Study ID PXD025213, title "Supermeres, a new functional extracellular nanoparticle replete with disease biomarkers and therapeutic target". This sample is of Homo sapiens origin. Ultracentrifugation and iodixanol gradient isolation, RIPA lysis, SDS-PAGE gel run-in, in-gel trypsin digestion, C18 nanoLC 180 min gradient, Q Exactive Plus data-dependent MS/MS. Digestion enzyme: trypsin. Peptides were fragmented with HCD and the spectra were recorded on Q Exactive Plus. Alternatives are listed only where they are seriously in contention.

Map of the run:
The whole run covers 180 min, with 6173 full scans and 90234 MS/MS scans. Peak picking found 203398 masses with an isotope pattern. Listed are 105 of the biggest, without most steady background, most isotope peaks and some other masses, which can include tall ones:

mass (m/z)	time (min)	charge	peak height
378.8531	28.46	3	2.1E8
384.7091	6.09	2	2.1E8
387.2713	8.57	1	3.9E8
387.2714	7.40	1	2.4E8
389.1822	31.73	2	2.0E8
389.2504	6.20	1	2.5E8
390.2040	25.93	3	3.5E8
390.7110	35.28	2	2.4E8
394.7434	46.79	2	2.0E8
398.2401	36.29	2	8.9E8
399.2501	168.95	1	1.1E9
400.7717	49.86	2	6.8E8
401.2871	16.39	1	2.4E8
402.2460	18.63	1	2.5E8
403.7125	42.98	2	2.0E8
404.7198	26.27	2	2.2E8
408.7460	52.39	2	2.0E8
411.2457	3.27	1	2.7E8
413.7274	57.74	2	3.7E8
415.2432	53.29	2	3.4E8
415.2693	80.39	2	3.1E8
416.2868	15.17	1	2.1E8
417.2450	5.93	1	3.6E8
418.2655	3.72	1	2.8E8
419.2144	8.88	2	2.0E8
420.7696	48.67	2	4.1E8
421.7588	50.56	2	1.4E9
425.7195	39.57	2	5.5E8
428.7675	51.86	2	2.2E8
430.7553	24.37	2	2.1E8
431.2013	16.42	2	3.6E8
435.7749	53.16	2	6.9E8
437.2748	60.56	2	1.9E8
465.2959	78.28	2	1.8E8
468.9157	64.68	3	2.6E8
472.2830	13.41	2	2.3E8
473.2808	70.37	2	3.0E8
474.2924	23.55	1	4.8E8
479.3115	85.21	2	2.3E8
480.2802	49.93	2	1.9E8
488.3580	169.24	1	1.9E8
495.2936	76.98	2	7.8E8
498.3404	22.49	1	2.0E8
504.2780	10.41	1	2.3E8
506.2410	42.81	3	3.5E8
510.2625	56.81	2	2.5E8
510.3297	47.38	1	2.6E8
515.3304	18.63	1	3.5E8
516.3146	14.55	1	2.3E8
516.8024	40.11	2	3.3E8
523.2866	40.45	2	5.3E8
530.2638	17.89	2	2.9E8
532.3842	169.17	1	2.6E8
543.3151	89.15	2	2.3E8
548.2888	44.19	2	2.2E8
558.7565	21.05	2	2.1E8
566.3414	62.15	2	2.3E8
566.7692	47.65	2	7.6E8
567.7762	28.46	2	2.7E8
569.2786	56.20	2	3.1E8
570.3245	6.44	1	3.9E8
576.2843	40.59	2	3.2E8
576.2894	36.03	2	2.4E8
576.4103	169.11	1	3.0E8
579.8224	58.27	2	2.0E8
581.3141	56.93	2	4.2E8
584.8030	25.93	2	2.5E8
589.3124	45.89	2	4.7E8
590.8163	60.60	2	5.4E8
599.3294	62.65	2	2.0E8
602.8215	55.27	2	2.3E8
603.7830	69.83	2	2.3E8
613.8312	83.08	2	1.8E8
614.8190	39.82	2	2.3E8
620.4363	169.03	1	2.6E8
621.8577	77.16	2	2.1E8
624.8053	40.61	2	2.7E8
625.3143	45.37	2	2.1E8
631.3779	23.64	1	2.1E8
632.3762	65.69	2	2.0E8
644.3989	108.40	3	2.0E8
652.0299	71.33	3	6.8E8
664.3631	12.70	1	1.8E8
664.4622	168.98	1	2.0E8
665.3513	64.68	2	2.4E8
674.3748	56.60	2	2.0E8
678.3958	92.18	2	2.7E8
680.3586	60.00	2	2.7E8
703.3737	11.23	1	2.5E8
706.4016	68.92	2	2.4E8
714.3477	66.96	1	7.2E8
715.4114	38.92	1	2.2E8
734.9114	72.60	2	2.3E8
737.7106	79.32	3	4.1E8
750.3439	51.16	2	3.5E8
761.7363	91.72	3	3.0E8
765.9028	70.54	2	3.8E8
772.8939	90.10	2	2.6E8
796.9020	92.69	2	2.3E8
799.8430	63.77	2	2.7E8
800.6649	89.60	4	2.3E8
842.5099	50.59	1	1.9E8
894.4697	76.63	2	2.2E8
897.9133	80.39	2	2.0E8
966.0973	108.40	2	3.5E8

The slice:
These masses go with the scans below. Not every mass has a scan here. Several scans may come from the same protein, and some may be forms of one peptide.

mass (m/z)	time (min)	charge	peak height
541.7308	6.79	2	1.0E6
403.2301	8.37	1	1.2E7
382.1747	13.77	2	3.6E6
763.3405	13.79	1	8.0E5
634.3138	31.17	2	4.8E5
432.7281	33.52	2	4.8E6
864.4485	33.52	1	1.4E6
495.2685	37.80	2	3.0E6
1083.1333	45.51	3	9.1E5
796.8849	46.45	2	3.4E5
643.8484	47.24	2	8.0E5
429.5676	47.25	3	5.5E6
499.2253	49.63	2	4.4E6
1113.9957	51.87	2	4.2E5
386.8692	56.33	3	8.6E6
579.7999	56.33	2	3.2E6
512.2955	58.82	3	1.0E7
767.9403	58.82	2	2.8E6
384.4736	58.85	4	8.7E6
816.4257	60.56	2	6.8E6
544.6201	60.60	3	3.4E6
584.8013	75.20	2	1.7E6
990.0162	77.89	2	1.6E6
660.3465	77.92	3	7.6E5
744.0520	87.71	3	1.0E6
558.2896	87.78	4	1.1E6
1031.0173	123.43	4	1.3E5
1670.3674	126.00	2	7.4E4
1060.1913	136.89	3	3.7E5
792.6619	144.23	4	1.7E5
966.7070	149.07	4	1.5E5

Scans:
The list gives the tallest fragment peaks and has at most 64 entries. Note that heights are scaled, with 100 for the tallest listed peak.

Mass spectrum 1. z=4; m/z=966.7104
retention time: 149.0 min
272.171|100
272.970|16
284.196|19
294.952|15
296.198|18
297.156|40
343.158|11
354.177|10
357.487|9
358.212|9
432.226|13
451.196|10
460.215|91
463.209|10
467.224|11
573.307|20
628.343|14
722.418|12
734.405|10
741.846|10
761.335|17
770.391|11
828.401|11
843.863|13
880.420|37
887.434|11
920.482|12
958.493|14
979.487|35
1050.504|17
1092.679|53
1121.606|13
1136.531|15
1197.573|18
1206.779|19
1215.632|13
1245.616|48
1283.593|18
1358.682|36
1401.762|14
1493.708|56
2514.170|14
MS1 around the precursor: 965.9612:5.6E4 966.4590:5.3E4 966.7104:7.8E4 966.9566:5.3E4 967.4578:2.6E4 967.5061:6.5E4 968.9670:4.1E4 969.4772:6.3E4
Possible peptides:
#1 HDTIGQDLVAM[+15.9949]C[+57.0215]VN[+0.9840]DILAQGAEPLFFLDYFSC[+57.0215]GK as its M+2 isotope 65%
#2 HDTIGQDLVAM[+15.9949]C[+57.0215]VNDILAQGAEPLFFLDYFSC[+57.0215]GK as its M+3 isotope 20%
Deamidation and a 13C precursor both add about 1 Da.
Peak identities, assuming the first:
284.196	int LVA
358.212	int PLF
451.196	y4
467.224	b4
761.335	y6
843.863	b15++
880.420	b8
979.487	b9
1050.504	b10
1136.531	y9
1197.573	b11
1283.593	y10
1493.708	y12

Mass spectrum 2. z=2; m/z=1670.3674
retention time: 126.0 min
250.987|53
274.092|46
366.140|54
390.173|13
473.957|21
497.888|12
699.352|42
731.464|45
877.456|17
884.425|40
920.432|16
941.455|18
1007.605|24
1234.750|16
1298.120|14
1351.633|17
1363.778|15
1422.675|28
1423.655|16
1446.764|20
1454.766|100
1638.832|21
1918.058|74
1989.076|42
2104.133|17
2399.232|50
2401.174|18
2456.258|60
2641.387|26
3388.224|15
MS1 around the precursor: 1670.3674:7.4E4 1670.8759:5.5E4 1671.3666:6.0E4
Possible peptides:
#1 LGGGM[+15.9949]PGLGQGPPTDAPAVDTAEQVYISSLALLK 90%
Peak identities:
699.352	b8
731.464	y7
877.456	b11-CH4SO
884.425	b10
941.455	b11
1007.605	y9
1234.750	y11
1351.633	b15
1363.778	y12
1422.675	b16
1454.766	y29++
1918.058	y18
1989.076	y19
2104.133	y20
2399.232	y23
2456.258	y24
2641.387	y26

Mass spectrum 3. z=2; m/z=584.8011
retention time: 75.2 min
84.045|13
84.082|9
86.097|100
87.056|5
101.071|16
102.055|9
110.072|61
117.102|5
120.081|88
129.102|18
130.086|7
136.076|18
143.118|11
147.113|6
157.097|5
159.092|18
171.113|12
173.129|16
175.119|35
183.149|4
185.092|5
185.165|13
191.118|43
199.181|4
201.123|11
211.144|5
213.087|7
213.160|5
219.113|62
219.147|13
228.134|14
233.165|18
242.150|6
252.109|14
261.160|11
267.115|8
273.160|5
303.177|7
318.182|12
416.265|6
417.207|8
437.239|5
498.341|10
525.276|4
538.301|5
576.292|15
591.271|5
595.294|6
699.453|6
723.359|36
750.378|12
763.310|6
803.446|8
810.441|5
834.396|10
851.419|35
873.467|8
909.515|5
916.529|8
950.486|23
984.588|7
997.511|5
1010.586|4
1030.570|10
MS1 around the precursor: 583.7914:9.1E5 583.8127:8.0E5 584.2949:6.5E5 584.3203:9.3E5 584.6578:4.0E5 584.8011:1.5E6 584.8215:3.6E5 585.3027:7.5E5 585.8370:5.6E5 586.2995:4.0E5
Possible peptides:
#1 AFVQFC[+57.0215]IQR 99%
Peak identities:
84.045	imm Q-NH3
86.097	imm L/I
101.071	imm Q
120.081	imm F
175.119	y1
191.118	a2
219.113	b2
228.134	int VQ
242.150	int IQ
303.177	y2
318.182	b3
416.265	y3
576.292	y4
723.359	y5
834.396	y6-NH3
851.419	y6
950.486	y7

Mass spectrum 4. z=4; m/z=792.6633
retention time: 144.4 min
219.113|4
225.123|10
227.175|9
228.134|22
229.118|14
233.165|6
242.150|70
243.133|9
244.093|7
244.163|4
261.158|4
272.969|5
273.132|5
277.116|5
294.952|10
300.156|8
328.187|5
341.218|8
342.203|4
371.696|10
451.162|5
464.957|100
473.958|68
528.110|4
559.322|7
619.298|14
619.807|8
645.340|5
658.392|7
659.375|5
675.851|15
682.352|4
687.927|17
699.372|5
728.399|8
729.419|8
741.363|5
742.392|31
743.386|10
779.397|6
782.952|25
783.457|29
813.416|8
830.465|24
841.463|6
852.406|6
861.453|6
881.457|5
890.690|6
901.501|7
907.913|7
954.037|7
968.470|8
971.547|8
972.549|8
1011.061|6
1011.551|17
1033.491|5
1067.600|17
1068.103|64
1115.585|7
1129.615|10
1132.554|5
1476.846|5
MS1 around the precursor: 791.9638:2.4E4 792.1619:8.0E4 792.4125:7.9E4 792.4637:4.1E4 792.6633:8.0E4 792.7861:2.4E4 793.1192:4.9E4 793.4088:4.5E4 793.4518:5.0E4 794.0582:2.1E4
Possible peptides:
#1 ILGM[+15.9949]EVHQQNALFQYFADTLTAVVQNAK as its M+2 isotope 90%
Peak identities:
227.175	b2
559.322	y5
619.298	b11++
658.392	y6
675.851	b12++
729.419	y7
813.416	b14++
830.465	y8
968.470	b16++

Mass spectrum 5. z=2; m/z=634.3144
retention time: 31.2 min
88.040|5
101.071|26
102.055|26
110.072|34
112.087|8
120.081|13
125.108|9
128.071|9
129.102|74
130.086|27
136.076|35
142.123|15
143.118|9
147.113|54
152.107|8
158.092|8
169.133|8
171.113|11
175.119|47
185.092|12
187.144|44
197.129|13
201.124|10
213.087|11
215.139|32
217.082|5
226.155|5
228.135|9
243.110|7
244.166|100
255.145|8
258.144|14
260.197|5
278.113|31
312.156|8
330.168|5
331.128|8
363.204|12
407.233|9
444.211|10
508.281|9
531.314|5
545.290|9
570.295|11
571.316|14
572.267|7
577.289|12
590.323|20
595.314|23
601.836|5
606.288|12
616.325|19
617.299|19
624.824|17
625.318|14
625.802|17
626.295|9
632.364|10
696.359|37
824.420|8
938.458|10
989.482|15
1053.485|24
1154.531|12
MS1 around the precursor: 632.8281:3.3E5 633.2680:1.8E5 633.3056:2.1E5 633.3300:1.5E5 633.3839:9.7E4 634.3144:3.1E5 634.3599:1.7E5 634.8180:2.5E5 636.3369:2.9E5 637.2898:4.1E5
Possible peptides:
#1 LTDNQTSTM[+15.9949]IK 99%
Peak identities:
88.040	imm D
101.071	imm Q
129.102	y1-H2O
130.086	y1-NH3
147.113	y1
187.144	a2
197.129	b2-H2O
215.139	b2
260.197	y2
312.156	b3-H2O
330.168	b3
331.128	int TDN
407.233	y3
444.211	b4
508.281	y4
531.314	y5-CH4SO
572.267	b5
595.314	y5
625.802	parent-NH3++
632.364	y6-CH4SO
696.359	y6
824.420	y7
938.458	y8
1053.485	y9
1154.531	y10

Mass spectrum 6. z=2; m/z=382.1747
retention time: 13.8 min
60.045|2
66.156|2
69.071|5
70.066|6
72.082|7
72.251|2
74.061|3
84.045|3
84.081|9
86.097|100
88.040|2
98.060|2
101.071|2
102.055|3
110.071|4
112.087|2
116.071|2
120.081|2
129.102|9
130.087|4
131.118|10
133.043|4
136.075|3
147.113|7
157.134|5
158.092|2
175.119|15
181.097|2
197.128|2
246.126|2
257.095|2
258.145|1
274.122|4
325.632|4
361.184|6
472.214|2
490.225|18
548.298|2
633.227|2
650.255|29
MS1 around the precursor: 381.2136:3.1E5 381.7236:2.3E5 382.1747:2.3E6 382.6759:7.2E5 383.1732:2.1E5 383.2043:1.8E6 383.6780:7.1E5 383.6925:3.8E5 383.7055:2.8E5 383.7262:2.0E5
Possible peptides:
#1 AMAEGER 85%
Peak identities:
84.045	imm E-H2O
102.055	imm E
112.087	imm R-NH3
158.092	y1-NH3
175.119	y1
246.126	a3
274.122	b3
361.184	y3
472.214	y4-H2O
490.225	y4

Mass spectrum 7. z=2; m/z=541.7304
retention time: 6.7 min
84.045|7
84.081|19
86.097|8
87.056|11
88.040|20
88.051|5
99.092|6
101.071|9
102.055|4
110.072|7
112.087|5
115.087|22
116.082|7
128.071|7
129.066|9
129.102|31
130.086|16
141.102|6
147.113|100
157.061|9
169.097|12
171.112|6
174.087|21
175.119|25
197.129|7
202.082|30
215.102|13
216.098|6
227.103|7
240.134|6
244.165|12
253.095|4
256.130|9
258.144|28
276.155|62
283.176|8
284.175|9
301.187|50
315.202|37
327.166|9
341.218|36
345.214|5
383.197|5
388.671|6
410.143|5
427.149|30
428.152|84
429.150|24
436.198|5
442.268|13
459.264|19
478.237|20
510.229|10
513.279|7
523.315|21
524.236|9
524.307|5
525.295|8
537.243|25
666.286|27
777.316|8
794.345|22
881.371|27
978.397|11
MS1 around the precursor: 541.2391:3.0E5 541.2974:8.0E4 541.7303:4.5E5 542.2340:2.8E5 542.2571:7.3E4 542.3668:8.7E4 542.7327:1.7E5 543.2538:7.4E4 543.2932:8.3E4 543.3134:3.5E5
Possible peptides:
#1 NSSQETC[+57.0215]TR 99%
Peak identities:
84.045	imm E-H2O
87.056	a1
101.071	imm Q
102.055	imm E
112.087	imm R-NH3
174.087	a2
175.119	y1
202.082	b2
388.671	y6-H2O++
436.198	y3
537.243	y4
666.286	y5
777.316	y6-NH3
794.345	y6
881.371	y7

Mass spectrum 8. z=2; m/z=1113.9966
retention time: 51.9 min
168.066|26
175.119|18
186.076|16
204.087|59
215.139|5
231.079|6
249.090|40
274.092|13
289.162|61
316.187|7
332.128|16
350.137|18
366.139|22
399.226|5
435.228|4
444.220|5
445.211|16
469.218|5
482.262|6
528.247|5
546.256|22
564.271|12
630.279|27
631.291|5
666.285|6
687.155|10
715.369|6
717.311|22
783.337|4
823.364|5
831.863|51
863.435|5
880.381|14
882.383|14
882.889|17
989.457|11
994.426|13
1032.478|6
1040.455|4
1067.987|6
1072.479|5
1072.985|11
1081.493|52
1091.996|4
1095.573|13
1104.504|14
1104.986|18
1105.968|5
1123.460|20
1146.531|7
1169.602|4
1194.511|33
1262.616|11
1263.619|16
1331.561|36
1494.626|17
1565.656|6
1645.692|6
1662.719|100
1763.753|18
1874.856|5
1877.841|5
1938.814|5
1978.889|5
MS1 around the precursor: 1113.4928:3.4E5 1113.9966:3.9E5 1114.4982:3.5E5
Possible peptides:
#1 M[+15.9949]TTLTPAYHAENYSPEDNR as its M+1 isotope 99%
Peak identities:
175.119	y1
215.139	int TL
231.079	b2-H2O
249.090	b2
289.162	y2
316.187	int TTL
332.128	b3-H2O
350.137	b3
399.226	b4-CH4SO
445.211	b4-H2O
469.218	int PAYH
546.256	b5-H2O
564.271	b5
630.279	y5
666.285	y11++
717.311	y6
783.337	y13++
831.863	y14++
880.381	y7
882.383	y15++
882.889	y15++ isotope
989.457	y17++
994.426	y8
1032.478	b9
1081.493	parent-CH4SO++
1104.504	parent-H2O++
1104.986	parent-NH3++
1123.460	y9
1194.511	y10
1331.561	y11
1494.626	y12
1565.656	y13
1645.692	y14-NH3
1662.719	y14
1763.753	y15

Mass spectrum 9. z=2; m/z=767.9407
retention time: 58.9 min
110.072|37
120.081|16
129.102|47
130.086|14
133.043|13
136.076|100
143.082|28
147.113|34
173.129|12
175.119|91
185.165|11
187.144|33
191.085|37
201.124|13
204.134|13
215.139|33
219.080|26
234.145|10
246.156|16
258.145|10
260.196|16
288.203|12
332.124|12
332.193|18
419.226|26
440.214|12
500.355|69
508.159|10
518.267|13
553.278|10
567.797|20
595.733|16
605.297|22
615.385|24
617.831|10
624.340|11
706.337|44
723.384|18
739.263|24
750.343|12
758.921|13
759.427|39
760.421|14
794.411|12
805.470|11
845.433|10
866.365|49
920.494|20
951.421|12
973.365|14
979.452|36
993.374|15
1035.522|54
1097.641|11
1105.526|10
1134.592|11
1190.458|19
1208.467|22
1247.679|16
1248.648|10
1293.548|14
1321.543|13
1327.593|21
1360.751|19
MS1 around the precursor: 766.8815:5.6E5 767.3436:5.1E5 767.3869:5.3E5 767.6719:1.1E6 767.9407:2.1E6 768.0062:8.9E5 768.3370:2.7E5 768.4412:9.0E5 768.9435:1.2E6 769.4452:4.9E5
Possible peptides:
#1 VLAHIRDDDVIIR 99%
Peak identities:
110.072	imm H
175.119	y1
185.165	a2
288.203	y2
500.355	y4
518.267	b9++
567.797	b10++
615.385	y5
617.831	y10-NH3++
624.340	b11++
758.921	parent-H2O++
759.427	parent-NH3++
805.470	b7
845.433	y7
920.494	b8
1035.522	b9
1134.592	b10
1247.679	b11
1360.751	b12

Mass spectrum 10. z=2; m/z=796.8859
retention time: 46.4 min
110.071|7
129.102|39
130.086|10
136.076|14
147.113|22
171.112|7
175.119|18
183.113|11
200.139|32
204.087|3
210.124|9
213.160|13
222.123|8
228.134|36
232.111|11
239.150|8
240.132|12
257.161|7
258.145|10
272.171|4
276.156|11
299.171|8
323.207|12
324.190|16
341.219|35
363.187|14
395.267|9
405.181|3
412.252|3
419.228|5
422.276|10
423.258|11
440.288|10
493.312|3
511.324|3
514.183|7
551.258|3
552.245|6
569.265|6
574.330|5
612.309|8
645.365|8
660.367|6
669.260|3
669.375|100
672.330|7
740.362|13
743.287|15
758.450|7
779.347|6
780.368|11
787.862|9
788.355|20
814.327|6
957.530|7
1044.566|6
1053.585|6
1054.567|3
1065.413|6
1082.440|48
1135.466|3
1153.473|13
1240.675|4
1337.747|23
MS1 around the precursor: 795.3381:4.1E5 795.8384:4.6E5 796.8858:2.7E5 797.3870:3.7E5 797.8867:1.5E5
Possible peptides:
#1 QVLVAPGNAGTAC[+47.9847]SEK 90%
Peak identities:
129.102	y1-H2O
130.086	y1-NH3
147.113	y1
171.112	int VA
200.139	a2
210.124	b2-H2O
213.160	int VL
228.134	b2
258.145	y2-H2O
276.156	y2
323.207	b3-H2O
324.190	b3-NH3
341.219	b3
363.187	y3
422.276	b4-H2O
423.258	b4-NH3
440.288	b4
493.312	b5-H2O
511.324	b5
514.183	y4
743.287	y7
814.327	y8
1065.413	y11-NH3
1082.440	y11
1135.466	y12-H2O
1153.473	y12

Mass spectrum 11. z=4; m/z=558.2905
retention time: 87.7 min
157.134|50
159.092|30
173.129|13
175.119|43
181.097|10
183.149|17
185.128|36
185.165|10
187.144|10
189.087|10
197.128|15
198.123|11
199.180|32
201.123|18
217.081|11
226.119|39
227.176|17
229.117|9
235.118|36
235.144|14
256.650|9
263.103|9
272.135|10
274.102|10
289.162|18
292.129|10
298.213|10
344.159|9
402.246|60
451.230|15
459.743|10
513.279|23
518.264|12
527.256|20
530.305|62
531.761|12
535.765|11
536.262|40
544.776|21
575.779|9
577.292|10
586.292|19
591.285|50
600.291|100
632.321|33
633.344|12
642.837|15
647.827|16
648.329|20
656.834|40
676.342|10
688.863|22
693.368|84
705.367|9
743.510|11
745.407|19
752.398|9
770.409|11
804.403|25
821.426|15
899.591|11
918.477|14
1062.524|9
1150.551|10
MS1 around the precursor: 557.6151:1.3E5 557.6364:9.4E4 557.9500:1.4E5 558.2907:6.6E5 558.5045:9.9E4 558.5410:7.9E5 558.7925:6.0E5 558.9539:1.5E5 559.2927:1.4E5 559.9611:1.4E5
Possible peptides:
#1 HPWIVHWDQLPQYQLNR 99%
Peak identities:
159.092	imm W
175.119	y1
198.123	int PQ-CO
226.119	int PQ
235.118	b2
272.135	y2-NH3
289.162	y2
292.129	int QY
402.246	y3
451.230	y7-NH3++
459.743	y7++
513.279	y4-NH3
527.256	b8-H2O++
530.305	y4
536.262	b8++
591.285	b9-H2O++
600.291	b9++
647.827	b10-H2O++
648.329	b10-H2O++ isotope
656.834	b10++
676.342	y5-NH3
693.368	y5
752.398	b6-H2O
770.409	b6
804.403	y6-NH3
821.426	y6
918.477	y7

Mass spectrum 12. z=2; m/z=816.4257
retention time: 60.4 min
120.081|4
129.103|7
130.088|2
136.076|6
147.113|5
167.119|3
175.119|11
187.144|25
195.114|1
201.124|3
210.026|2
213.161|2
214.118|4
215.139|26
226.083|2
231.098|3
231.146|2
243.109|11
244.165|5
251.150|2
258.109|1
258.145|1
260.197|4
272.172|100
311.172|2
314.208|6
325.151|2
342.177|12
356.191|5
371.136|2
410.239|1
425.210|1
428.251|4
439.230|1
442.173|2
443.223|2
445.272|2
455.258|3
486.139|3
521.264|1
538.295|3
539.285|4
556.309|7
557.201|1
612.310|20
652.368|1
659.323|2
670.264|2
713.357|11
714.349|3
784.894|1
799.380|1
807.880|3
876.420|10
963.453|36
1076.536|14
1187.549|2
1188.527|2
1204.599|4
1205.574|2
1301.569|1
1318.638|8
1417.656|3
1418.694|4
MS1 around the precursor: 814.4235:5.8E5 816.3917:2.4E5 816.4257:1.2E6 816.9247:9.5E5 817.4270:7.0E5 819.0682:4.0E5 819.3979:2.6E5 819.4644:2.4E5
Possible peptides:
#1 TIVNQISYTPQDPR 99%
Peak identities:
136.076	imm Y
175.119	y1
187.144	a2
201.124	int IS
213.161	int IV
214.118	int VN
215.139	b2
243.109	int NQ
272.172	y2
314.208	b3
342.177	int VNQ
356.191	int NQI
410.239	b4-H2O
428.251	b4
443.223	int NQIS
455.258	int IVNQ
538.295	b5-H2O
539.285	b5-NH3
556.309	b5
612.310	y5
652.368	b6-NH3
713.357	y6
876.420	y7
963.453	y8
1076.536	y9
1204.599	y10
1318.638	y11

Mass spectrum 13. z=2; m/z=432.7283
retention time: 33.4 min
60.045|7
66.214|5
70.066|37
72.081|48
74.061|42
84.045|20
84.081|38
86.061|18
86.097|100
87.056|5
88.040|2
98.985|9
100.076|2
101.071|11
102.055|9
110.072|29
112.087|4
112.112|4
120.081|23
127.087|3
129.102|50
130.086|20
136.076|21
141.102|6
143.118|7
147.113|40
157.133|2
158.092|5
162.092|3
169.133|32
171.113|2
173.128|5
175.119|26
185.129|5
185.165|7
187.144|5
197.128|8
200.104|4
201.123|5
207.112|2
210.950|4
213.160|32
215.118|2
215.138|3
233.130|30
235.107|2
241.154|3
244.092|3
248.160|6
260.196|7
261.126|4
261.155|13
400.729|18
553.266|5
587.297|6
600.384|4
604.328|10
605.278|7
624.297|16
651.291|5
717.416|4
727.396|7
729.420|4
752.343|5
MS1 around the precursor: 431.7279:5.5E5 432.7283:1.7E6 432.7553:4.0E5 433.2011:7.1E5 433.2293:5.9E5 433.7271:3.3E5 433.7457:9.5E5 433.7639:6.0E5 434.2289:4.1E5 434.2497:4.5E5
Possible peptides:
#1 M[+15.9949]IQDLTK 95%
Peak identities:
74.061	imm T
84.045	imm Q-NH3
84.081	imm K-NH3
86.097	imm L/I
88.040	imm D
101.071	imm Q
129.102	y1-H2O
130.086	y1-NH3
147.113	y1
197.128	b2-CH4SO
233.130	a2
248.160	y2
261.126	b2
400.729	parent-CH4SO++
587.297	y5-NH3
604.328	y5
717.416	y6

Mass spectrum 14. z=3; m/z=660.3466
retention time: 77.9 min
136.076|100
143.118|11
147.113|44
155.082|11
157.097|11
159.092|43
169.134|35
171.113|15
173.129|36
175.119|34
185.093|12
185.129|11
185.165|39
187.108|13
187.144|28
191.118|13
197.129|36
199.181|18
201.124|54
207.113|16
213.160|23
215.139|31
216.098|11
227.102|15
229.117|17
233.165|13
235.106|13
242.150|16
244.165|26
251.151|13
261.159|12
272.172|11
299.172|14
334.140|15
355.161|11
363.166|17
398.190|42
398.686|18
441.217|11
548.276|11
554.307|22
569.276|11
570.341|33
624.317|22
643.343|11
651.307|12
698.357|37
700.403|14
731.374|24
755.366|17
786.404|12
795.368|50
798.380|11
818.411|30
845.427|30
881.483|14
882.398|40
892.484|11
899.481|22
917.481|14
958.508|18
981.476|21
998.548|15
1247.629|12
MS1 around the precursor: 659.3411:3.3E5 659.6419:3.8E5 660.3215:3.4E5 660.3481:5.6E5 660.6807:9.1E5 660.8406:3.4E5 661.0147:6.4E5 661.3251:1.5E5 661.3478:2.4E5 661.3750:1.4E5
Possible peptides:
#1 VLGQLTETGVVSPEQFM[+15.9949]K 90%
Peak identities:
147.113	y1
185.165	a2
213.160	b2
299.172	int LGQ
355.161	int PEQ
398.190	y6++
441.217	y3
569.276	y4
731.374	y6-CH4SO
795.368	y6
818.411	y7-CH4SO
881.483	b9-H2O
882.398	y7
899.481	b9
981.476	y8
998.548	b10

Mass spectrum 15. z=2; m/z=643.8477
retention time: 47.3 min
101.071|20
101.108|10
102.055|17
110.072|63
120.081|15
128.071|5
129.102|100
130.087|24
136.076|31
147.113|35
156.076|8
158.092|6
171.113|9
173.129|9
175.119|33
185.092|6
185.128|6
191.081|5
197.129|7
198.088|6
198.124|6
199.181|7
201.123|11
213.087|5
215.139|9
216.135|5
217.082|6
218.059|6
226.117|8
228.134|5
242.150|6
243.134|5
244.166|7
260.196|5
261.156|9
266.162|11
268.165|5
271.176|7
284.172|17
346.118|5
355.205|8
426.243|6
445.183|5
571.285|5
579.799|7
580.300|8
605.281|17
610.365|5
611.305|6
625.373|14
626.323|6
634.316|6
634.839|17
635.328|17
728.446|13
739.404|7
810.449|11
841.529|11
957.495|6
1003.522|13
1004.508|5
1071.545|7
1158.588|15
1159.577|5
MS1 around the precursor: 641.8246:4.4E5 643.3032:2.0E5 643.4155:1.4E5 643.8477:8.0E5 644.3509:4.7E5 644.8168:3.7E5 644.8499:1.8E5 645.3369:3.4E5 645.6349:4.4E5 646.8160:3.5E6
Possible peptides:
#1 KSNFAEALAAHK 99%
Peak identities:
101.108	a1
102.055	imm E
110.072	imm H
120.081	imm F
129.102	y1-H2O
130.087	y1-NH3
147.113	y1
198.124	b2-H2O
216.135	b2
266.162	y2-H2O
284.172	y2
355.205	y3
426.243	y4
571.285	y11-NH3++
579.799	y11++
580.300	y11++ isotope
610.365	y6
634.839	parent-H2O++
635.328	parent-NH3++
739.404	y7
810.449	y8
1003.522	b10
1071.545	y10
1158.588	y11

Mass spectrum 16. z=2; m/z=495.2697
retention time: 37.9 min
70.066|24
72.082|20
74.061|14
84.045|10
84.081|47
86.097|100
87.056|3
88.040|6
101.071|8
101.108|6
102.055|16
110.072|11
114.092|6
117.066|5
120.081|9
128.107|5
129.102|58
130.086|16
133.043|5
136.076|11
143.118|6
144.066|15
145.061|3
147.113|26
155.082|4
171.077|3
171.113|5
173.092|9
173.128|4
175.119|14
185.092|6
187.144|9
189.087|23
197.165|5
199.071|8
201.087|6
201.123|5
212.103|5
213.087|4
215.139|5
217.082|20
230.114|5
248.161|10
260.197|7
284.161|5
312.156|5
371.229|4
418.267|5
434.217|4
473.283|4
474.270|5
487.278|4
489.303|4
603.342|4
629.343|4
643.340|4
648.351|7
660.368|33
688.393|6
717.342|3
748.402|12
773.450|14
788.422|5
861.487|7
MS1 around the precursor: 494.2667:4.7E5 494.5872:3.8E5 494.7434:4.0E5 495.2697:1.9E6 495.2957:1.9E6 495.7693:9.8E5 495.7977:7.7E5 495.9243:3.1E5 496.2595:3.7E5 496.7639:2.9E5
Possible peptides:
#1 DTLGNTQIK 99%
Peak identities:
74.061	imm T
84.045	imm Q-NH3
84.081	imm K-NH3
86.097	imm L/I
87.056	imm N
88.040	a1
101.071	imm Q
101.108	imm K
129.102	y1-H2O
130.086	y1-NH3
147.113	y1
189.087	a2
199.071	b2-H2O
217.082	b2
260.197	y2
312.156	b3-H2O
371.229	y3-NH3
489.303	y4
603.342	y5
643.340	y6-NH3
660.368	y6
773.450	y7
Probable co-eluting peptide: KIC[+57.0215]AVGITK (2+, m/z 495.30): y2 248.161, y4 418.267, b6 629.343, y7 748.402, y8 861.487

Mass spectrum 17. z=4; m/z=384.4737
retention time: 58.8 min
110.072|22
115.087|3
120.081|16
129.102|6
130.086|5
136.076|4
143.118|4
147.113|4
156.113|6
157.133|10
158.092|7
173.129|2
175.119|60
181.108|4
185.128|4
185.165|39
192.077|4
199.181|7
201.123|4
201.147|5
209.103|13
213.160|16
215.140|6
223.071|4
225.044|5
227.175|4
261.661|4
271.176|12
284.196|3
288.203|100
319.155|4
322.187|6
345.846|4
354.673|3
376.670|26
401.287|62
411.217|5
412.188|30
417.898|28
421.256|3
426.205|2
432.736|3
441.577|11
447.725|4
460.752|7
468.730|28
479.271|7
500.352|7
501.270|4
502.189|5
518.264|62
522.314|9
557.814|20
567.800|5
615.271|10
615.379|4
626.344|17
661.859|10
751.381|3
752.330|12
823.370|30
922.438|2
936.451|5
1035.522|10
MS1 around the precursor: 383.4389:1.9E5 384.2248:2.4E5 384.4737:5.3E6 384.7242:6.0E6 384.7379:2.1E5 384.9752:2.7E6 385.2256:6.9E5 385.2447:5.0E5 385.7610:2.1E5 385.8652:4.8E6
Same neutral mass as scan 9, at another charge and at about the same time. The peaks in common include that scan's b9, b9++, b10++, y1, y2, y4 and y5.
Possible peptides:
#1 VLAHIRDDDVIIR 99%
Peak identities:
110.072	imm H
157.133	int LA-CO
158.092	y1-NH3
175.119	y1
181.108	int AH-CO
185.128	int LA
185.165	a2
199.181	int II-CO
201.147	y3++
209.103	int AH
213.160	b2
227.175	int II
271.176	y2-NH3
284.196	b3
288.203	y2
322.187	int LAH
345.846	b9+++
401.287	y3
417.898	y10+++
421.256	b4
441.577	y11+++
460.752	b8++
479.271	y12+++
500.352	y4
501.270	y8++
502.189	int RDDD
518.264	b9++
557.814	y9++
567.800	b10++
615.379	y5
626.344	y10++
661.859	y11++
1035.522	b9

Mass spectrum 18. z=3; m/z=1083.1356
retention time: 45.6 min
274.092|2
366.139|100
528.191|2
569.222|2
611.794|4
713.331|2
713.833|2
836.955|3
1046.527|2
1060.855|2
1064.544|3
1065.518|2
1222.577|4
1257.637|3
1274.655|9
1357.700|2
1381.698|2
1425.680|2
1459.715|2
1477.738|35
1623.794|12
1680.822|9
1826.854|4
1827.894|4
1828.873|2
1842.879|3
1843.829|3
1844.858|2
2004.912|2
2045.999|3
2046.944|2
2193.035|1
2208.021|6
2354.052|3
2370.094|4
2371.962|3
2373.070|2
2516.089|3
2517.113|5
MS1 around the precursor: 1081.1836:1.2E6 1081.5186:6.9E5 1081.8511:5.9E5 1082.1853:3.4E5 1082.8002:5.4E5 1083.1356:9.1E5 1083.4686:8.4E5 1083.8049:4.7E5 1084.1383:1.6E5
Possible peptides: no reliable match

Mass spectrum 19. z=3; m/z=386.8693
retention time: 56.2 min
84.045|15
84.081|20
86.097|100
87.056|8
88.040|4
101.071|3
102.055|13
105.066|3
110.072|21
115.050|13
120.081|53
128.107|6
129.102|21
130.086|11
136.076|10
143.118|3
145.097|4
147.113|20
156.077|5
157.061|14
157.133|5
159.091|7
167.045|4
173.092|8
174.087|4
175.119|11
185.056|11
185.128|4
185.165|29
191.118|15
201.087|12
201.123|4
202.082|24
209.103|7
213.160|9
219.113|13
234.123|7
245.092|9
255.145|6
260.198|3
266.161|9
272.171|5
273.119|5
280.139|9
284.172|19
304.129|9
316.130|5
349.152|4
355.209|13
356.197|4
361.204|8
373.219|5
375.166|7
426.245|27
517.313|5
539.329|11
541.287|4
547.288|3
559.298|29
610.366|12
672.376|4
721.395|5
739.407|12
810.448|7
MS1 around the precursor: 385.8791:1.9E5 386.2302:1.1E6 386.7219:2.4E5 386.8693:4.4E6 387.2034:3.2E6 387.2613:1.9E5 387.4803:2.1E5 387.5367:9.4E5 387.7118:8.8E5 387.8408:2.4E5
Relative to scan 15, this peptide measures about 128.09 Da lighter. Shared peaks include scan 15's y1, y2, y3, y4, y6, y7 and y8.
Possible peptides:
#1 SNFAEALAAHK 99%
Peak identities:
84.045	imm E-H2O
84.081	imm K-NH3
86.097	imm L/I
87.056	imm N
102.055	imm E
110.072	imm H
120.081	imm F
129.102	y1-H2O
130.086	y1-NH3
147.113	y1
157.133	int AL-CO
173.092	int AE-CO
174.087	a2
185.056	b2-NH3
185.128	int AL
191.118	int FA-CO
201.087	int AE
202.082	b2
209.103	int AH
219.113	int FA
266.161	y2-H2O
280.139	int AAH
284.172	y2
349.152	b3
355.209	y3
361.204	y7-H2O++
426.245	y4
539.329	y5
610.366	y6
721.395	y7-H2O
739.407	y7
810.448	y8

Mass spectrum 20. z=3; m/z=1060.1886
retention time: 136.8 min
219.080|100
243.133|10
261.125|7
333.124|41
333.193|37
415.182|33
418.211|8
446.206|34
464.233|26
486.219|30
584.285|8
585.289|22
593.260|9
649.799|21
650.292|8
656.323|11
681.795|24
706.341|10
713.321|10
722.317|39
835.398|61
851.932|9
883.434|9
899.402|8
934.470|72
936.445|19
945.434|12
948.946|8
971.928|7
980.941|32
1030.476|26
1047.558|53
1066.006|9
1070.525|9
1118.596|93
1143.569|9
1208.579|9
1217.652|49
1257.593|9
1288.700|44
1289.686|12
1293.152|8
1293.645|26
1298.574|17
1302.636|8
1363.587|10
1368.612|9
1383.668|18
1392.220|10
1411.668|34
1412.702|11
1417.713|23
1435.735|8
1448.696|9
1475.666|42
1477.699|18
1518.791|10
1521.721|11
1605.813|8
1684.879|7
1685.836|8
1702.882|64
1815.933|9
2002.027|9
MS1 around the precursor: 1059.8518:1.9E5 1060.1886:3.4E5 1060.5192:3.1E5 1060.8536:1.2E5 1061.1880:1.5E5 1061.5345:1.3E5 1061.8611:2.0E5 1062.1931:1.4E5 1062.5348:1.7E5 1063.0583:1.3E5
Possible peptides: no confident match

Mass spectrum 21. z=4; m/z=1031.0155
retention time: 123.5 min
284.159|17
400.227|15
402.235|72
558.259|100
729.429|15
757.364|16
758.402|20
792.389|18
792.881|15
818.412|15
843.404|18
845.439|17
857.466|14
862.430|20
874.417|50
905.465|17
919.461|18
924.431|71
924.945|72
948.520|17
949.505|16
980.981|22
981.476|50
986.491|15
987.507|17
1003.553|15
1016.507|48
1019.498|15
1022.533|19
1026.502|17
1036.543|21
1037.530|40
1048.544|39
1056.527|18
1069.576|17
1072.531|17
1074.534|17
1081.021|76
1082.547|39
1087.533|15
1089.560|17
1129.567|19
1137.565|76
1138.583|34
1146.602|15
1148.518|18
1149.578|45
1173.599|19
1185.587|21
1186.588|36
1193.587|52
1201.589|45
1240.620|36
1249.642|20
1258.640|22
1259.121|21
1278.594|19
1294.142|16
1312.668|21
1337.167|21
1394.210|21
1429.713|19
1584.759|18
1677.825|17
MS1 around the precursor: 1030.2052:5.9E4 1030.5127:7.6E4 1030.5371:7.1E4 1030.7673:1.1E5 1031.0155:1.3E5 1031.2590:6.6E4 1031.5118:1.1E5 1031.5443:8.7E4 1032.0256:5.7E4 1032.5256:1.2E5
Possible peptides:
#1 TSISEETIDNGWLSALQLEAITYAAQQHETFLPNGDR as its M+2 isotope 55%
#2 TSISEETIDN[+0.9840]GWLSALQLEAITYAAQQHETFLPNGDR as its M+1 isotope 35%
Deamidation and a 13C precursor both add about 1 Da.
Peak identities, assuming the first:
284.159	b3-H2O
558.259	y5
792.389	y14++
818.412	y7
843.404	b8-H2O
919.461	y8
924.431	y16++
980.981	y17++
981.476	y17++ isotope
1016.507	y18++
1081.021	y19++
1137.565	y20++
1185.587	y10
1186.588	y10 isotope
1201.589	y21++
1249.642	y22-NH3++
1337.167	y24++
1677.825	y30-NH3++

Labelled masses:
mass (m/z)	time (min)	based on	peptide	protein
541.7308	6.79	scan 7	NSSQETC[+57.0215]TR	NADSYN1
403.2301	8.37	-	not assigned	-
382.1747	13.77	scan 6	AMAEGER	PPP5C
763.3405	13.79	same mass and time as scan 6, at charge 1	AMAEGER	PPP5C
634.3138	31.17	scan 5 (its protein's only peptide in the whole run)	LTDNQTSTM[+15.9949]IK	AGO4 (or a close relative) (rests on one peptide)
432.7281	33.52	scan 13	M[+15.9949]IQDLTK	NADSYN1
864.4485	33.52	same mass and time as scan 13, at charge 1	M[+15.9949]IQDLTK	NADSYN1
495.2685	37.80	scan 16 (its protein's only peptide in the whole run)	DTLGNTQIK	FGFBP1 (rests on one peptide)
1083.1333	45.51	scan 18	not assigned	-
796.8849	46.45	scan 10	QVLVAPGNAGTAC[+47.9847]SEK	GART
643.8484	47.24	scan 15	KSNFAEALAAHK	P4HB
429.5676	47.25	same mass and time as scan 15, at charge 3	KSNFAEALAAHK	P4HB
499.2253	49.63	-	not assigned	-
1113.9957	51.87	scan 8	M[+15.9949]TTLTPAYHAENYSPEDNR as its M+1 isotope	NADSYN1
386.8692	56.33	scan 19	SNFAEALAAHK	P4HB
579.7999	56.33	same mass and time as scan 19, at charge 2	SNFAEALAAHK	P4HB
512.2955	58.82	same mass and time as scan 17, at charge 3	VLAHIRDDDVIIR	ADAM17
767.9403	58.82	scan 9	VLAHIRDDDVIIR	ADAM17
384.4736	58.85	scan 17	VLAHIRDDDVIIR	ADAM17
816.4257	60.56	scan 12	TIVNQISYTPQDPR	NADSYN1
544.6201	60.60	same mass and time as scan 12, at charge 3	TIVNQISYTPQDPR	NADSYN1
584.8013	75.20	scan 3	AFVQFC[+57.0215]IQR	NADSYN1
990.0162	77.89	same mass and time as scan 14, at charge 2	VLGQLTETGVVSPEQFM[+15.9949]K	GNPNAT1
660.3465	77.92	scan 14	VLGQLTETGVVSPEQFM[+15.9949]K	GNPNAT1
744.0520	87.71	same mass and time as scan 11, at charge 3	HPWIVHWDQLPQYQLNR	RPS6KA3
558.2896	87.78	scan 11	HPWIVHWDQLPQYQLNR	RPS6KA3
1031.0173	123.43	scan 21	TSISEETIDNGWLSALQLEAITYAAQQHETFLPNGDR as its M+2 isotope (uncertain)	SBNO1
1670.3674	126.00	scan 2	LGGGM[+15.9949]PGLGQGPPTDAPAVDTAEQVYISSLALLK	PSMD14
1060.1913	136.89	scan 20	not assigned	-
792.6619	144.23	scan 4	ILGM[+15.9949]EVHQQNALFQYFADTLTAVVQNAK as its M+2 isotope	SBNO1
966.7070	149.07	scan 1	HDTIGQDLVAM[+15.9949]C[+57.0215]VN[+0.9840]DILAQGAEPLFFLDYFSC[+57.0215]GK as its M+2 isotope (uncertain)	GART

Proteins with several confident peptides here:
- Scans 1 and 10: 2 peptides of Trifunctional purine biosynthetic protein adenosine-3 (GART, P22102). These scans cover residues 29-44 and 509-542 of its 1010 residues.
- Scans 3, 7, 8, 12 and 13: 5 peptides of Glutamine-dependent NAD(+) synthetase (NADSYN1, Q6IA69). These scans cover residues 146-152, 393-406, 422-430, 549-557 and 650-668 of its 706 residues.
- Scans 4 and 21: 2 peptides of Protein strawberry notch homolog 1 (SBNO1, A3KN83). These scans cover residues 278-314 and 1110-1137 of its 1393 residues.
- Scans 15 and 19: 2 peptides of Protein disulfide-isomerase (P4HB, P07237). These scans cover residues 31-42 of its 508 residues.